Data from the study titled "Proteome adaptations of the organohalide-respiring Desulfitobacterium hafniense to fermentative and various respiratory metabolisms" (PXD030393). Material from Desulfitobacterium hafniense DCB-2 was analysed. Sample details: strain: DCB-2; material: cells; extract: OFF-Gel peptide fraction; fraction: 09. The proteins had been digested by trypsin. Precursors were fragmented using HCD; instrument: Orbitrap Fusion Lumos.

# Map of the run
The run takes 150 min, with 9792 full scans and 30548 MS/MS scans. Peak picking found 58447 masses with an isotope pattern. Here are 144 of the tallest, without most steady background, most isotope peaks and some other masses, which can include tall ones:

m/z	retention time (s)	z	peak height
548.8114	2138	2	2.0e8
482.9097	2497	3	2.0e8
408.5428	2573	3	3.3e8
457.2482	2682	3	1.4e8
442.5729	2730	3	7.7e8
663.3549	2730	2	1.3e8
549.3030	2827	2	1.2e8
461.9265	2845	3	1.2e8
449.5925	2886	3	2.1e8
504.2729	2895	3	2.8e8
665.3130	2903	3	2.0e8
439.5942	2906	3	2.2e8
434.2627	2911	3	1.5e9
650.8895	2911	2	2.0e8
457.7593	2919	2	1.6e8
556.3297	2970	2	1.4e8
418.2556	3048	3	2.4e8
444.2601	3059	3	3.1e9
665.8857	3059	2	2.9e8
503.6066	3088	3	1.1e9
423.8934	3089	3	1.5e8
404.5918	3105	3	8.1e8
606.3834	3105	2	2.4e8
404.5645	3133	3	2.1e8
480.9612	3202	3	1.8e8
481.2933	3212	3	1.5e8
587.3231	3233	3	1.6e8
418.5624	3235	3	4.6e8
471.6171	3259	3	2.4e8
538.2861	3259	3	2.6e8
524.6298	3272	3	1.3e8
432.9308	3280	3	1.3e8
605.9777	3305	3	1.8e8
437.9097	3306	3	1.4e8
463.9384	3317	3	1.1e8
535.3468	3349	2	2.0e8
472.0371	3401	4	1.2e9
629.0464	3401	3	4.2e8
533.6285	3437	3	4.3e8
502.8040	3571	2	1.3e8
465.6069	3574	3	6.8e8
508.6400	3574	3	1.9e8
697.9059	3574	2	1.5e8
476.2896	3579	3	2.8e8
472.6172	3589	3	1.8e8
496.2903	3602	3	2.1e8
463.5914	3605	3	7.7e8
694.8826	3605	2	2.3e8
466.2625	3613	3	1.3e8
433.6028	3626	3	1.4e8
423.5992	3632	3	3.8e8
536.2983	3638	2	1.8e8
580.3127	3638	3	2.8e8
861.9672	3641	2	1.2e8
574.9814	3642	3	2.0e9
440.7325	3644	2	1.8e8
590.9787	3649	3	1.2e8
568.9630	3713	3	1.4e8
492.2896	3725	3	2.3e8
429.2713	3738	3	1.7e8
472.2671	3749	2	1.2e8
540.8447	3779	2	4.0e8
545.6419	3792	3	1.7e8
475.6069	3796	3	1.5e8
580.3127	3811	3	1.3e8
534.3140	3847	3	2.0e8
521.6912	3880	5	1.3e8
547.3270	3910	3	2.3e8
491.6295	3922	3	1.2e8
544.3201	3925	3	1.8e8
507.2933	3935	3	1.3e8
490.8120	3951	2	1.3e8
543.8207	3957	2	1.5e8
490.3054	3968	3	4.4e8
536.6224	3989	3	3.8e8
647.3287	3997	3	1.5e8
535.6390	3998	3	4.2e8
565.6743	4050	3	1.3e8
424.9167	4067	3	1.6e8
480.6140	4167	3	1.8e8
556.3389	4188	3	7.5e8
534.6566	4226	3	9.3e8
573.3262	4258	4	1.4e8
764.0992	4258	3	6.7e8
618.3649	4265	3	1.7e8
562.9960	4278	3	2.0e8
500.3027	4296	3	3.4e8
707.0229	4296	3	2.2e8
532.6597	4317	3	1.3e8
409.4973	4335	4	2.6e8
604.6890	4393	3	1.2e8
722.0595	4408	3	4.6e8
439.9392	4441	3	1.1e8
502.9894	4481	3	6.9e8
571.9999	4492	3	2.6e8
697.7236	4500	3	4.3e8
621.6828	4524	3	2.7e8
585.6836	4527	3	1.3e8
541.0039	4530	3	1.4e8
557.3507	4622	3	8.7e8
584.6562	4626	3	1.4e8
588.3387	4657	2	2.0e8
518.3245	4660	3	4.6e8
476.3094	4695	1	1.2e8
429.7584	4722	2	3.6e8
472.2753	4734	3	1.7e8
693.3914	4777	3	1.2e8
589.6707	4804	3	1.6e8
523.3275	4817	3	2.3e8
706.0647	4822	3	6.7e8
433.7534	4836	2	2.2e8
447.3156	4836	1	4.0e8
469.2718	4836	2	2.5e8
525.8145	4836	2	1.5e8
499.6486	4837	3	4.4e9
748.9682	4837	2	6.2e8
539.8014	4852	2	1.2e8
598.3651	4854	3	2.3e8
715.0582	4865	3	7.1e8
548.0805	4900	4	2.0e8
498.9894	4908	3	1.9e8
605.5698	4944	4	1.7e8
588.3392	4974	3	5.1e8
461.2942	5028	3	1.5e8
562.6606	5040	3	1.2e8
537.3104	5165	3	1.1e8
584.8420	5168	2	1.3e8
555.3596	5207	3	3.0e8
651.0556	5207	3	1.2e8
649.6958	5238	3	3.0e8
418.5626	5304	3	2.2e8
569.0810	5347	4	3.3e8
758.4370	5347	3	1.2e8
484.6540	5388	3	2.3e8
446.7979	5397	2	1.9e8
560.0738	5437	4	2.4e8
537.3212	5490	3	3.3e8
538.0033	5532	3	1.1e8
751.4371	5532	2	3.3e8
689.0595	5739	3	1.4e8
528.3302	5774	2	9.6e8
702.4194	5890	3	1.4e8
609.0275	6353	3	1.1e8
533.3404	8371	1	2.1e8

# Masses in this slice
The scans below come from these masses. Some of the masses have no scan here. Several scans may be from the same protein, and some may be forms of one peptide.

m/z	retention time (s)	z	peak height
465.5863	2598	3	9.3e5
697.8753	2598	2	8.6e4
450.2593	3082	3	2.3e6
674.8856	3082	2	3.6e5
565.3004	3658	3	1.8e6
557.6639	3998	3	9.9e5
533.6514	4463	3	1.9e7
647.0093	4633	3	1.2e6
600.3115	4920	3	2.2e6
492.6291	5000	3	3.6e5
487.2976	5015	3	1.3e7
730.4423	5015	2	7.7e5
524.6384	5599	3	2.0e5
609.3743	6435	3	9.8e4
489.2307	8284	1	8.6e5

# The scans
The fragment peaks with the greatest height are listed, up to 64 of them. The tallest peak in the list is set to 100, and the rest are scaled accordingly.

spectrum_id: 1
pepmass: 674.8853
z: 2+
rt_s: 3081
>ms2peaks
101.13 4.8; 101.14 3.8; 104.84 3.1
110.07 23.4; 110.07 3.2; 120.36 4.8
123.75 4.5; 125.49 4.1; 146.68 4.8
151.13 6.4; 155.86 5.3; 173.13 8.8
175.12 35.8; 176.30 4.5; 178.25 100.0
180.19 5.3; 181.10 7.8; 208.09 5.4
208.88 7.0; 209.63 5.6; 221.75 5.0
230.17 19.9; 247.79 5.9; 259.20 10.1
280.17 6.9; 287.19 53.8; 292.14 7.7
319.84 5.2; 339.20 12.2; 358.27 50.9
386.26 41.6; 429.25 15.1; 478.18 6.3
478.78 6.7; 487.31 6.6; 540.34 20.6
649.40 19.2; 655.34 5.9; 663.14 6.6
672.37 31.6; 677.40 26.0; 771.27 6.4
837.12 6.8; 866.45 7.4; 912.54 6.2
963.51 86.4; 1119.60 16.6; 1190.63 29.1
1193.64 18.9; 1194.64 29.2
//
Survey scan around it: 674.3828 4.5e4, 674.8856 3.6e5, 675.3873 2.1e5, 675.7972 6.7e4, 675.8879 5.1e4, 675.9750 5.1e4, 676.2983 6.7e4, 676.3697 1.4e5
Fragment matches: y1 at 175.12, y6 at 672.37, y8 at 866.45, y9 at 963.51, b1 at 287.19, b2 at 386.26, b4 at 540.34, b5 at 677.40, b5(2+) at 339.20, y6-NH3 at 655.34, b7-H2O(2+) at 429.25, b8-H2O(2+) at 478.78, a1 at 259.20, a2 at 358.27, a5 at 649.40, internal-PGH at 292.14, immonium H at 110.07, intact tag at 230.17
Putative peptide: [TMT6plex]-GVPGHPTVAER
Confidence: secure, 99%

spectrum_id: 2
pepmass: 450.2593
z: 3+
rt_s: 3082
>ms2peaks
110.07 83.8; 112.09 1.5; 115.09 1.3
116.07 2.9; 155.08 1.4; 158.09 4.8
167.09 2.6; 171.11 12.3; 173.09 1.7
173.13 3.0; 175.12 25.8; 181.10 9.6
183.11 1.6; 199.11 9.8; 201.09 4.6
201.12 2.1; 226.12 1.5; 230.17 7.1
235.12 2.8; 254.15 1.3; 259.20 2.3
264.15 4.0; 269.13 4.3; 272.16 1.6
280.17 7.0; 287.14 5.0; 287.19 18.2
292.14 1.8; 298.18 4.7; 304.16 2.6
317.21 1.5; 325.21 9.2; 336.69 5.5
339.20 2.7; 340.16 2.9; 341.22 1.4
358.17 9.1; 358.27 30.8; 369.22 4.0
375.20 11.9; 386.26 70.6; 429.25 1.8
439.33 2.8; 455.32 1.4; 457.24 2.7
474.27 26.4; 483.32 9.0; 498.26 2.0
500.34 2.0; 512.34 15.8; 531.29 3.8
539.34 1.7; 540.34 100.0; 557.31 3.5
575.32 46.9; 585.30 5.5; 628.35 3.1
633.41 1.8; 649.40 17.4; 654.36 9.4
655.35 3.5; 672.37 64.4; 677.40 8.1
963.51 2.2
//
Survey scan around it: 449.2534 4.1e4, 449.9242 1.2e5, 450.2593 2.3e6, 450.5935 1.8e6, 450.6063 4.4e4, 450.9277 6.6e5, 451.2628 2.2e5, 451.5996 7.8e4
The same neutral mass as scan 1, at another charge and at about the same time. Recurring here: scan 1's b1, b2, b4, b5, b5(2+), y1, y6 and y9.
Fragment matches: y1 at 175.12, y2 at 304.16, y3 at 375.20, y4 at 474.27, y5 at 575.32, y6 at 672.37, y6(2+) at 336.69, y9 at 963.51, b1 at 287.19, b2 at 386.26, b3 at 483.32, b4 at 540.34, b5 at 677.40, b5(2+) at 339.20, y1-NH3 at 158.09, y2-NH3 at 287.14, y3-NH3 at 358.17, y4-NH3 at 457.24, y5-H2O at 557.31, y6-H2O at 654.36, y6-NH3 at 655.35, b7-H2O(2+) at 429.25, a1 at 259.20, a2 at 358.27, a3 at 455.32, a4 at 512.34, a5 at 649.40, internal-PG at 155.08, internal-VA at 171.11, internal-AE-CO at 173.09, internal-TV-CO at 173.13, internal-PT-H2O at 181.10, internal-TV-H2O at 183.11, internal-PT at 199.11, internal-AE at 201.09, internal-TV at 201.12, internal-HP at 235.12, internal-VPG at 254.15, internal-TVA at 272.16, internal-PTV-H2O at 280.17, internal-PGH at 292.14, internal-PTV at 298.18, internal-PTVA at 369.22, internal-PTVAE at 498.26, immonium H at 110.07, immonium R-NH3 at 112.09, intact tag at 230.17
Putative peptide: [TMT6plex]-GVPGHPTVAER
Confidence: secure, 99%

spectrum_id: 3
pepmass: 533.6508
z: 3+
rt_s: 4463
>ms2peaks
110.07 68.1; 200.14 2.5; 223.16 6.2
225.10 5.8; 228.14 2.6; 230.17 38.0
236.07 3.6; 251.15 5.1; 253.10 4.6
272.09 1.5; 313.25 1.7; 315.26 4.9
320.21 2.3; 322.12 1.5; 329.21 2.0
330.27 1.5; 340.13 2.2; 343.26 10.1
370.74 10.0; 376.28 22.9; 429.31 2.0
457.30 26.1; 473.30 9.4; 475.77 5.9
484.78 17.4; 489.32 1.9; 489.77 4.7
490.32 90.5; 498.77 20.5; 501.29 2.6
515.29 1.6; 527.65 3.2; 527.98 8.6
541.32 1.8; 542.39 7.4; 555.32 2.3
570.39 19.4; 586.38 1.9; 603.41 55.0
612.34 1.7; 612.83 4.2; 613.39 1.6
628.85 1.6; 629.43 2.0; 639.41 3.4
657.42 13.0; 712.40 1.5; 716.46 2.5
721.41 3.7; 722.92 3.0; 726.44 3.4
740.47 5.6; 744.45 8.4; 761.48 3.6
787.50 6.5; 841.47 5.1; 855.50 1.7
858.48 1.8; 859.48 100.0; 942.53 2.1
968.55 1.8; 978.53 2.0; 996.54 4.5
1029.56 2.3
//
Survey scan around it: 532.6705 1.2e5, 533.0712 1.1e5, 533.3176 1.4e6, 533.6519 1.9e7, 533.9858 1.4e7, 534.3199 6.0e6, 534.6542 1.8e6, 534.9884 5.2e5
Fragment matches: y1 at 376.28, y2 at 490.32, y3 at 603.41, y4 at 740.47, y4(2+) at 370.74, y5 at 855.50, y6 at 942.53, y7 at 1029.56, y7(2+) at 515.29, y9(2+) at 628.85, b1 at 343.26, b2 at 457.30, b3 at 570.39, b4 at 657.42, b5 at 744.45, b6 at 859.48, b7 at 996.54, b7(2+) at 498.77, b8(2+) at 555.32, b9(2+) at 612.34, y2-NH3 at 473.30, y3-NH3 at 586.38, b4-H2O at 639.41, b5-H2O at 726.44, b6-H2O at 841.47, b7-H2O at 978.53, b7-H2O(2+) at 489.77, a1 at 315.26, a2 at 429.31, a3 at 542.39, a4 at 629.43, a5 at 716.46, a7 at 968.55, precursor-H2O(3+) at 527.65, internal-NL-CO at 200.14, internal-HL-CO at 223.16, internal-DH-CO at 225.10, internal-NL at 228.14, internal-HL at 251.15, internal-DH at 253.10, internal-SDH-H2O at 322.12, internal-SDH at 340.13, immonium H at 110.07, intact tag at 230.17
Putative peptide: [TMT6plex]-LNLSSDHLNK[TMT6plex]
Confidence: secure, 99%

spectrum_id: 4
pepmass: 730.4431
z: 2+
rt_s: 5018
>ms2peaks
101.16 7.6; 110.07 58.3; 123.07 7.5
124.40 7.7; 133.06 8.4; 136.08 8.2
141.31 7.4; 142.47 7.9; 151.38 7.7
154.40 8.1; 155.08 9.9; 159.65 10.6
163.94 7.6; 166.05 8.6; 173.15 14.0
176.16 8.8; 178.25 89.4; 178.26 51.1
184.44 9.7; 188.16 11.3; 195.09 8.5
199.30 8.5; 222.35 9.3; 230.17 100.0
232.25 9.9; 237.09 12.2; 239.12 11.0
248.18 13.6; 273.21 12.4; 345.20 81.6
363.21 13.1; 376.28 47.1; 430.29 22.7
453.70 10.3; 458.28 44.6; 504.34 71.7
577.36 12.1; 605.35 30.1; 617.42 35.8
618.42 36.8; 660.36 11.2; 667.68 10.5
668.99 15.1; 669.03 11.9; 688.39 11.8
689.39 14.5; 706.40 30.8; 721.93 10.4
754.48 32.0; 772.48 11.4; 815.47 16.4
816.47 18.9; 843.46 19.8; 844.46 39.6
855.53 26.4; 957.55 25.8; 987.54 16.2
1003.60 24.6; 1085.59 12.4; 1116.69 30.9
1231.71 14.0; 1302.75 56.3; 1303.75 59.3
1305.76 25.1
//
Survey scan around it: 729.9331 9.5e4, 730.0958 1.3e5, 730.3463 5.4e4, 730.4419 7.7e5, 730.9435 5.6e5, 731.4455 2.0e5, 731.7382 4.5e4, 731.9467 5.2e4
Fragment matches: y1 at 376.28, y2 at 504.34, y3 at 617.42, y4 at 754.48, y5 at 855.53, b1 at 345.20, b2 at 458.28, b3 at 605.35, b4 at 706.40, b5 at 843.46, b4-H2O at 688.39, a2 at 430.29, a3 at 577.36, a5 at 815.47, precursor-NH3(2+) at 721.93, immonium H at 110.07, intact tag at 230.17
Putative peptide: [TMT6plex]-DLFTHLQK[TMT6plex]
Confidence: secure, 99%

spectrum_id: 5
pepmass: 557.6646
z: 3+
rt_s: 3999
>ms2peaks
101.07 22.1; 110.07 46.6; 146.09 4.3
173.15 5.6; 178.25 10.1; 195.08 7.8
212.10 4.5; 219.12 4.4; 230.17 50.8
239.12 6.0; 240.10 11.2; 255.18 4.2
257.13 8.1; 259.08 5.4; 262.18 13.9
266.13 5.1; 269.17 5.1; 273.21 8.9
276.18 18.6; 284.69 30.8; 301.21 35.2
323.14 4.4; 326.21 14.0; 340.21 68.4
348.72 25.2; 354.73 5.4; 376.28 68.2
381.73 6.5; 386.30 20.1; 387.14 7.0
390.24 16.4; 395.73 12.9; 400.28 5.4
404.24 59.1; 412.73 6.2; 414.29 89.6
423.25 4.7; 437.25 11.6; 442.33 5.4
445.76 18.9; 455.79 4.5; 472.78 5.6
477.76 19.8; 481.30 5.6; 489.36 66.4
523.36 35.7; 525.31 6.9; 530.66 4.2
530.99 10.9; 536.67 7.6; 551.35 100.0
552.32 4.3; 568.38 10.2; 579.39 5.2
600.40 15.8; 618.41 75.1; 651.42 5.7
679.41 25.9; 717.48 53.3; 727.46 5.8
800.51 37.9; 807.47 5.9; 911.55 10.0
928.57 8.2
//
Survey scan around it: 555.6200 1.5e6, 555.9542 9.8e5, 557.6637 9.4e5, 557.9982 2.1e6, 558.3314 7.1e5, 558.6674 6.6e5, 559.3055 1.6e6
Fragment matches: y1 at 376.28, y2 at 489.36, y3 at 618.41, y4 at 717.48, b1 at 301.21, b2 at 414.29, b3 at 551.35, b3(2+) at 276.18, b4 at 679.41, b4(2+) at 340.21, b5 at 807.47, b5(2+) at 404.24, b6(2+) at 477.76, y3-H2O at 600.40, y5-CH4SO at 800.51, y6-CH4SO at 928.57, b5-NH3(2+) at 395.73, a1 at 273.21, a2 at 386.30, a3 at 523.36, a4 at 651.42, internal-QQ at 257.13, internal-HQ at 266.13, immonium Q at 101.07, immonium H at 110.07, intact tag at 230.17
Putative peptide: [TMT6plex]-ALHQQM[Oxidation]VELK[TMT6plex]
Confidence: secure, 99%

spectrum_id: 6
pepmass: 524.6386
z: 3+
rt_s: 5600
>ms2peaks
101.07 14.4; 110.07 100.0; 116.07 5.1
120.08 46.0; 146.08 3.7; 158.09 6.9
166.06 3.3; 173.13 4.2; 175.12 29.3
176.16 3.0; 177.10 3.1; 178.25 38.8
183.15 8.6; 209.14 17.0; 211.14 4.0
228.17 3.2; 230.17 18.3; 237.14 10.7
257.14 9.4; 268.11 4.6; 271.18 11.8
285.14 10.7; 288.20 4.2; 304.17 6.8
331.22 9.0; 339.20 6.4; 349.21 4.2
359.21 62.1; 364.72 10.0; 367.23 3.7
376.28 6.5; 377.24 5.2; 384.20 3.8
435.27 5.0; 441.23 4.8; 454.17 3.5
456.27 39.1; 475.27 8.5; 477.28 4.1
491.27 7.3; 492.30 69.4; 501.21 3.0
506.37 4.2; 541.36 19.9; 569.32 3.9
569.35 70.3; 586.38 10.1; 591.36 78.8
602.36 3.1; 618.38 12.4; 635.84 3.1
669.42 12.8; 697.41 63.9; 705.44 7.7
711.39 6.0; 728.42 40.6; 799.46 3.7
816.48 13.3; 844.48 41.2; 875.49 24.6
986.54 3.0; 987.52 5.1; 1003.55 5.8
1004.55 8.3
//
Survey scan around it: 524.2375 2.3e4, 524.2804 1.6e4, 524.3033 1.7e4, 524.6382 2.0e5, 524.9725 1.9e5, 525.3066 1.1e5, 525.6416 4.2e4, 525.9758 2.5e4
Fragment matches: y1 at 175.12, y2 at 288.20, y3 at 435.27, y4 at 492.30, y5 at 591.36, y6 at 728.42, y6(2+) at 364.72, y7 at 875.49, y8 at 1003.55, b1 at 359.21, b2 at 456.27, b3 at 569.35, b4 at 697.41, b5 at 844.48, b6(2+) at 491.27, b8(2+) at 569.32, y1-NH3 at 158.09, y2-NH3 at 271.18, y4-NH3 at 475.27, y6-NH3 at 711.39, a1 at 331.22, a3 at 541.36, a4 at 669.42, a5 at 816.48, internal-PI-CO at 183.15, internal-HV-CO at 209.14, internal-PI at 211.14, internal-HV at 237.14, internal-FH-CO at 257.14, internal-FH at 285.14, internal-VGF at 304.17, internal-PIQ at 339.20, internal-FHV at 384.20, internal-FHVG at 441.23, immonium Q at 101.07, immonium H at 110.07, immonium F at 120.08, intact tag at 230.17
Putative peptide: [TMT6plex]-EPIQFHVGFIR
Confidence: secure, 99%

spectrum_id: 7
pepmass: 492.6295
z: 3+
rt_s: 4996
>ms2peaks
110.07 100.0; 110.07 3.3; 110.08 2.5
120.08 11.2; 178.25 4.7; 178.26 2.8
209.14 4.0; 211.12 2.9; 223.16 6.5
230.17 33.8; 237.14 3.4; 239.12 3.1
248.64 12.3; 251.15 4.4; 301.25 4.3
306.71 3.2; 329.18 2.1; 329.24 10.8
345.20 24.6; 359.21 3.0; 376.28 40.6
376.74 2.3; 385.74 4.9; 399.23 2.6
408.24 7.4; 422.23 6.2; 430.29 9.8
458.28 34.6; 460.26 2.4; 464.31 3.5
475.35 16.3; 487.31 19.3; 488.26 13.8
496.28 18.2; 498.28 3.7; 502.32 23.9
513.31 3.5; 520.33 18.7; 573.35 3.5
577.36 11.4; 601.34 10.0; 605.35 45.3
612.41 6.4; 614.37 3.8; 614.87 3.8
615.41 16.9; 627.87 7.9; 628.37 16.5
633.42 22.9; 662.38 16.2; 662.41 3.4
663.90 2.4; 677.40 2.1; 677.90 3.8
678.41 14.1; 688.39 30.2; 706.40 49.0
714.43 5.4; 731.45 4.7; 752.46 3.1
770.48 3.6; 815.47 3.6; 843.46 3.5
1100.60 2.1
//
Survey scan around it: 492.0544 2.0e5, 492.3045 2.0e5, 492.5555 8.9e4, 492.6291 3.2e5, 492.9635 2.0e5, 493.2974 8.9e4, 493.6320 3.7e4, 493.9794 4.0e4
Fragment matches: nothing assigned
Putative peptide: not identified

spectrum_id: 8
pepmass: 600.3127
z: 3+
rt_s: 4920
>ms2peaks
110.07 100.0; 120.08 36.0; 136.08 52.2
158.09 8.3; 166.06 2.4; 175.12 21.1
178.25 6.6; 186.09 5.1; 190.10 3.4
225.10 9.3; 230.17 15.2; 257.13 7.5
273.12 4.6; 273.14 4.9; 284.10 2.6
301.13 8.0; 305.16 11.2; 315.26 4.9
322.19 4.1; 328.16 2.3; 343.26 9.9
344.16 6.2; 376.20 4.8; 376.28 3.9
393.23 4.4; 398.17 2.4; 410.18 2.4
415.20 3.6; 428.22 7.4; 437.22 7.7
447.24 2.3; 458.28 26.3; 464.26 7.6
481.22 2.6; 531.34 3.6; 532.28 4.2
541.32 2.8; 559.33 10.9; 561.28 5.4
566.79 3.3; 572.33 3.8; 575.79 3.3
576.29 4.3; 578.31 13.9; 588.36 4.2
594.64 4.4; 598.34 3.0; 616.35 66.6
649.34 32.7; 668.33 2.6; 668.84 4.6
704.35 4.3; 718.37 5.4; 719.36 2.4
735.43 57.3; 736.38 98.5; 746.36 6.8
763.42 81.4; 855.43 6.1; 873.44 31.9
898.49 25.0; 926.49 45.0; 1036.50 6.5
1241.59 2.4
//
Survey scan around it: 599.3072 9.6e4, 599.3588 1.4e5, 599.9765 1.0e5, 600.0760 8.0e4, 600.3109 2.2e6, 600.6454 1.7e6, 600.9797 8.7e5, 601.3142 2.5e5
Fragment matches: y1 at 175.12, y2 at 322.19, y3 at 393.23, y4 at 464.26, y5 at 578.31, y6 at 649.34, y7 at 736.38, y8 at 873.44, y8(2+) at 437.22, y9 at 1036.50, b1 at 343.26, b2 at 458.28, b3 at 559.33, b4 at 616.35, b5 at 763.42, b6 at 926.49, b7(2+) at 532.28, b8(2+) at 575.79, b10(2+) at 668.33, y1-NH3 at 158.09, y2-NH3 at 305.16, y3-NH3 at 376.20, y4-NH3 at 447.24, y5-NH3 at 561.28, y7-H2O at 718.37, y8-H2O at 855.43, y8-H2O(2+) at 428.22, b3-H2O at 541.32, b4-H2O at 598.34, b8-H2O(2+) at 566.79, a1 at 315.26, a3 at 531.34, a4 at 588.36, a5 at 735.43, a6 at 898.49, precursor-NH3(3+) at 594.64, internal-AN at 186.09, internal-HS at 225.10, internal-ANA at 257.13, internal-SAN at 273.12, internal-YH-CO at 273.14, internal-YH at 301.13, internal-ANAA at 328.16, internal-SANA at 344.16, internal-HSAN at 410.18, immonium H at 110.07, immonium F at 120.08, immonium Y at 136.08, intact tag at 230.17, b8(2+) isotope at 576.29
Putative peptide: [TMT6plex]-LDTGFYHSANAAFR
Confidence: secure, 99%

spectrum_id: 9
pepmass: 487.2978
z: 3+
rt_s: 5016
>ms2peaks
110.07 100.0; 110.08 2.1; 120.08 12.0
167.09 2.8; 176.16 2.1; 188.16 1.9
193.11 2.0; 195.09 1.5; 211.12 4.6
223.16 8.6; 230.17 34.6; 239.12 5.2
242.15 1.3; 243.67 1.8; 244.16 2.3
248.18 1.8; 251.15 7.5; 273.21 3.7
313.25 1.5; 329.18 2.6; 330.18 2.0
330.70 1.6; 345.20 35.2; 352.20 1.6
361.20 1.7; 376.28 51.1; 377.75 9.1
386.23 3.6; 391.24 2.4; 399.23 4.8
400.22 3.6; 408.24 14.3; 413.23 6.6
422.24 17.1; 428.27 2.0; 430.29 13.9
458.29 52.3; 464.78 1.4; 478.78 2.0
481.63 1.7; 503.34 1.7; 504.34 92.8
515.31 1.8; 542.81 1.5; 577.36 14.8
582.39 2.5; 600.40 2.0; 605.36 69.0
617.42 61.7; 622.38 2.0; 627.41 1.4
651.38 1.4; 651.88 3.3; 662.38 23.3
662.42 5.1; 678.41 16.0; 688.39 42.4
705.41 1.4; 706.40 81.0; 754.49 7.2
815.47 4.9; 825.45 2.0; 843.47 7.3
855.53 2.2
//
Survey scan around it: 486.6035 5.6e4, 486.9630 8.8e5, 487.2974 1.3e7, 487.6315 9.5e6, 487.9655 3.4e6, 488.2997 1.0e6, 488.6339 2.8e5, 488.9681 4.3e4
Same neutral mass as scan 4, in a different charge state and at about the same time. The peaks in common include scan 4's b3, b4, b5, y1, y2, y3, y4 and y5.
Fragment matches: y1 at 376.28, y2 at 504.34, y3 at 617.42, y4 at 754.49, y4(2+) at 377.75, y5 at 855.53, y5(2+) at 428.27, b1 at 345.20, b2 at 458.29, b3 at 605.36, b4 at 706.40, b5 at 843.47, b5(2+) at 422.24, b6(2+) at 478.78, b7(2+) at 542.81, y2-NH3(2+) at 244.16, y3-NH3 at 600.40, b4-H2O at 688.39, b5-H2O at 825.45, b5-H2O(2+) at 413.23, a2 at 430.29, a3 at 577.36, a4 at 678.41, a5 at 815.47, precursor-NH3(3+) at 481.63, internal-TH-CO at 211.12, internal-HL-CO at 223.16, internal-TH at 239.12, internal-LQ at 242.15, internal-HL at 251.15, internal-THL at 352.20, immonium H at 110.07, immonium F at 120.08, intact tag at 230.17
Putative peptide: [TMT6plex]-DLFTHLQK[TMT6plex]
Confidence: secure, 99%

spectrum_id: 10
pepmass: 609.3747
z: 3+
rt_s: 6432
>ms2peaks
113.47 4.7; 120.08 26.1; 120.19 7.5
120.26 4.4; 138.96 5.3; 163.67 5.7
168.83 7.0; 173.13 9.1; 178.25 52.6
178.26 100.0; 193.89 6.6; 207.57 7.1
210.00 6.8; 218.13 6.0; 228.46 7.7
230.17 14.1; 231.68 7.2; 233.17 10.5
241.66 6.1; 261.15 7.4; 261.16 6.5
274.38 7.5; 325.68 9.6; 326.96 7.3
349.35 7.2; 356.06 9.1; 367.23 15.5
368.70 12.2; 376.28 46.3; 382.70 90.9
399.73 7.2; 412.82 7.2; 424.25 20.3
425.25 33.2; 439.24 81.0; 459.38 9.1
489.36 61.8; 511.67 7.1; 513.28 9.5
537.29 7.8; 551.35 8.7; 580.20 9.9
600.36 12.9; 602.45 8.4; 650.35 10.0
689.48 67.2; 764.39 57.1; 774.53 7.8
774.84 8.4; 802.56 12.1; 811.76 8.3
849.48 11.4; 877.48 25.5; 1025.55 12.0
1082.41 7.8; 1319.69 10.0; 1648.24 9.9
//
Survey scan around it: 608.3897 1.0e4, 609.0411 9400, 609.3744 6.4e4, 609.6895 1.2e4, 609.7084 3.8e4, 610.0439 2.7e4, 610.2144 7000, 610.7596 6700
Fragment matches: y1 at 376.28, y2 at 489.36, y3 at 602.45, y4 at 689.48, y5 at 802.56, b1 at 367.23, b2 at 424.25, b4 at 650.35, b4(2+) at 325.68, b5 at 764.39, b5(2+) at 382.70, b6 at 877.48, b6(2+) at 439.24, a6 at 849.48, internal-LF-CO at 233.17, internal-LF at 261.16, immonium F at 120.08, intact tag at 230.17
Putative peptide: [TMT6plex]-HGPENLFISILK[TMT6plex]
Confidence: secure, 99%

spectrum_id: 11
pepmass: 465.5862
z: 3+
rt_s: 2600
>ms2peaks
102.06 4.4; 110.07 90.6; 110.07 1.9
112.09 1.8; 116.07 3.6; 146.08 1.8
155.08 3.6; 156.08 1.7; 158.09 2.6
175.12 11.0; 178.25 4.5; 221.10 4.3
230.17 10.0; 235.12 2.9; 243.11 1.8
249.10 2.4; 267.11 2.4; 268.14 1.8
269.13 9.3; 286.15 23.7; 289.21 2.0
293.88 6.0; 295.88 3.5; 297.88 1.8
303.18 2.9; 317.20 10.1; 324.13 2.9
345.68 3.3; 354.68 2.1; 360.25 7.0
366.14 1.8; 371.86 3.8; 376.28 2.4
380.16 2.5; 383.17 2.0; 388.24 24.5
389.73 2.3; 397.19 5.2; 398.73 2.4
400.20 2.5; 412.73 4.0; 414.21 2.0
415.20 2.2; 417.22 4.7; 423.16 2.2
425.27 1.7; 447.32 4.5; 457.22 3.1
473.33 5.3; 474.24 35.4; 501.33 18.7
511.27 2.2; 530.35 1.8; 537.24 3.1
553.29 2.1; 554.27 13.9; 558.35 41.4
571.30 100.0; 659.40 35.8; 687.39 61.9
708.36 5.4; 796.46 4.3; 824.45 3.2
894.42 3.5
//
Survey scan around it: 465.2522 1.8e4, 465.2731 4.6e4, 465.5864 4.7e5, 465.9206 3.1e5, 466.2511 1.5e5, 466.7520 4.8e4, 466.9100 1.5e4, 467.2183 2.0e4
Fragment matches: y1 at 175.12, y2 at 303.18, y3 at 417.22, y4 at 474.24, y5 at 571.30, y5(2+) at 286.15, y6 at 708.36, y6(2+) at 354.68, y8 at 894.42, b1 at 317.20, b2 at 388.24, b3 at 501.33, b4 at 558.35, b5 at 687.39, b6 at 824.45, b6(2+) at 412.73, y1-NH3 at 158.09, y3-NH3 at 400.20, y4-NH3 at 457.22, y5-NH3 at 554.27, a1 at 289.21, a2 at 360.25, a3 at 473.33, a4 at 530.35, a5 at 659.40, a6 at 796.46, internal-PG at 155.08, internal-HP at 235.12, internal-NQ at 243.11, internal-EH-H2O at 249.10, internal-EH at 267.11, internal-PGN at 269.13, internal-GEH at 324.13, internal-PGNQ at 397.19, immonium E at 102.06, immonium H at 110.07, immonium R-NH3 at 112.09, intact tag at 230.17
Putative peptide: [TMT6plex]-SALGEHPGNQR
Confidence: secure, 99%

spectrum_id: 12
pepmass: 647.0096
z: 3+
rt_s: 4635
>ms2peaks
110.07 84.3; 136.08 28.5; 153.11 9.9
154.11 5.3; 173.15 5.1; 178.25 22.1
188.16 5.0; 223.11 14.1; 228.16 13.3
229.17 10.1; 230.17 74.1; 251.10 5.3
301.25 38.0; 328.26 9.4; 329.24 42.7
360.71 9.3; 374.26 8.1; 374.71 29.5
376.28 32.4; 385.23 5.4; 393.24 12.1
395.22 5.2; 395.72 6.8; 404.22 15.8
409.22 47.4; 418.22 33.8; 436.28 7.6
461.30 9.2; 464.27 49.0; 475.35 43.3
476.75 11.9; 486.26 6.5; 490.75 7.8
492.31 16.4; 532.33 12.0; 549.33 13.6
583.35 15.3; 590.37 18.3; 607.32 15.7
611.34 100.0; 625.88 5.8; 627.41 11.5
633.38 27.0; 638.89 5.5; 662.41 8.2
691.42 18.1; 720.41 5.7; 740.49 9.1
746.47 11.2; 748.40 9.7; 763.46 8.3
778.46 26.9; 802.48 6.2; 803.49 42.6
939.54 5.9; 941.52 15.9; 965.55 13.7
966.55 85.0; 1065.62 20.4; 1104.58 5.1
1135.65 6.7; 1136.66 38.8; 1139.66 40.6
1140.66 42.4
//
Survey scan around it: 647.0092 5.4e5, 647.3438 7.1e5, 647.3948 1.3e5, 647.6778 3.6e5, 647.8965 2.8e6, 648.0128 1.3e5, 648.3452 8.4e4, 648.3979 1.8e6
Fragment matches: y1 at 376.28, y2 at 475.35, y3 at 590.37, y4 at 691.42, y5 at 778.46, y6 at 941.52, y7 at 1104.58, b1 at 393.24, b2 at 464.27, b3 at 611.34, b4 at 748.40, b4(2+) at 374.71, b5(2+) at 418.22, b5-H2O(2+) at 409.22, b6-H2O(2+) at 490.75, a2 at 436.28, a3 at 583.35, a4 at 720.41, internal-SY-CO at 223.11, internal-SY at 251.10, immonium H at 110.07, immonium Y at 136.08, intact tag at 230.17
Putative peptide: [TMT6plex]-YAFHSYYSTDVK[TMT6plex]
Confidence: secure, 99%

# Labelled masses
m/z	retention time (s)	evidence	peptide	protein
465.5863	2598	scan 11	[TMT6plex]-SALGEHPGNQR	Uncharacterized protein (B8FYF6)
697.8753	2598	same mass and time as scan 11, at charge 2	[TMT6plex]-SALGEHPGNQR	Uncharacterized protein (B8FYF6)
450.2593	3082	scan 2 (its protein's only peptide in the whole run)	[TMT6plex]-GVPGHPTVAER	MazG family protein (B8FZC0) (rests on one peptide)
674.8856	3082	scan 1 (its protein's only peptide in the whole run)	[TMT6plex]-GVPGHPTVAER	MazG family protein (B8FZC0) (rests on one peptide)
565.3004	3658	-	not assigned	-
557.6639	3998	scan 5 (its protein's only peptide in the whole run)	[TMT6plex]-ALHQQM[Oxidation]VELK[TMT6plex]	Uncharacterized protein (B8FYZ9) (rests on one peptide)
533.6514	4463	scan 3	[TMT6plex]-LNLSSDHLNK[TMT6plex]	Diguanylate cyclase (B8FQ24)
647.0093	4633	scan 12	[TMT6plex]-YAFHSYYSTDVK[TMT6plex]	Uncharacterized protein (B8FYF6)
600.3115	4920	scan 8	[TMT6plex]-LDTGFYHSANAAFR	Diguanylate cyclase (B8FQ24)
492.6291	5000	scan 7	not assigned	-
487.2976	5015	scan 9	[TMT6plex]-DLFTHLQK[TMT6plex]	ABC transporter related (B8FUE1)
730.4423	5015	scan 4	[TMT6plex]-DLFTHLQK[TMT6plex]	ABC transporter related (B8FUE1)
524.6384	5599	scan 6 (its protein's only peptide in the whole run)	[TMT6plex]-EPIQFHVGFIR	Transcriptional regulator, LysR family (B8G0M4) (rests on one peptide)
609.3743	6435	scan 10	[TMT6plex]-HGPENLFISILK[TMT6plex]	ABC transporter related (B8FUE1)
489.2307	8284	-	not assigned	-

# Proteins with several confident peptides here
- Scans 3 and 8: 2 peptides of Diguanylate cyclase (Dhaf_3467, B8FQ24). These scans cover residues 43-66 of its 284 residues.
- Scans 4, 9 and 10: 2 peptides of ABC transporter related (Dhaf_2528, B8FUE1). These scans cover residues 97-104 and 135-146 of its 580 residues.
- Scans 11 and 12: 2 peptides of Uncharacterized protein (Dhaf_0983, B8FYF6). These scans cover residues 60-70 and 140-151 of its 298 residues.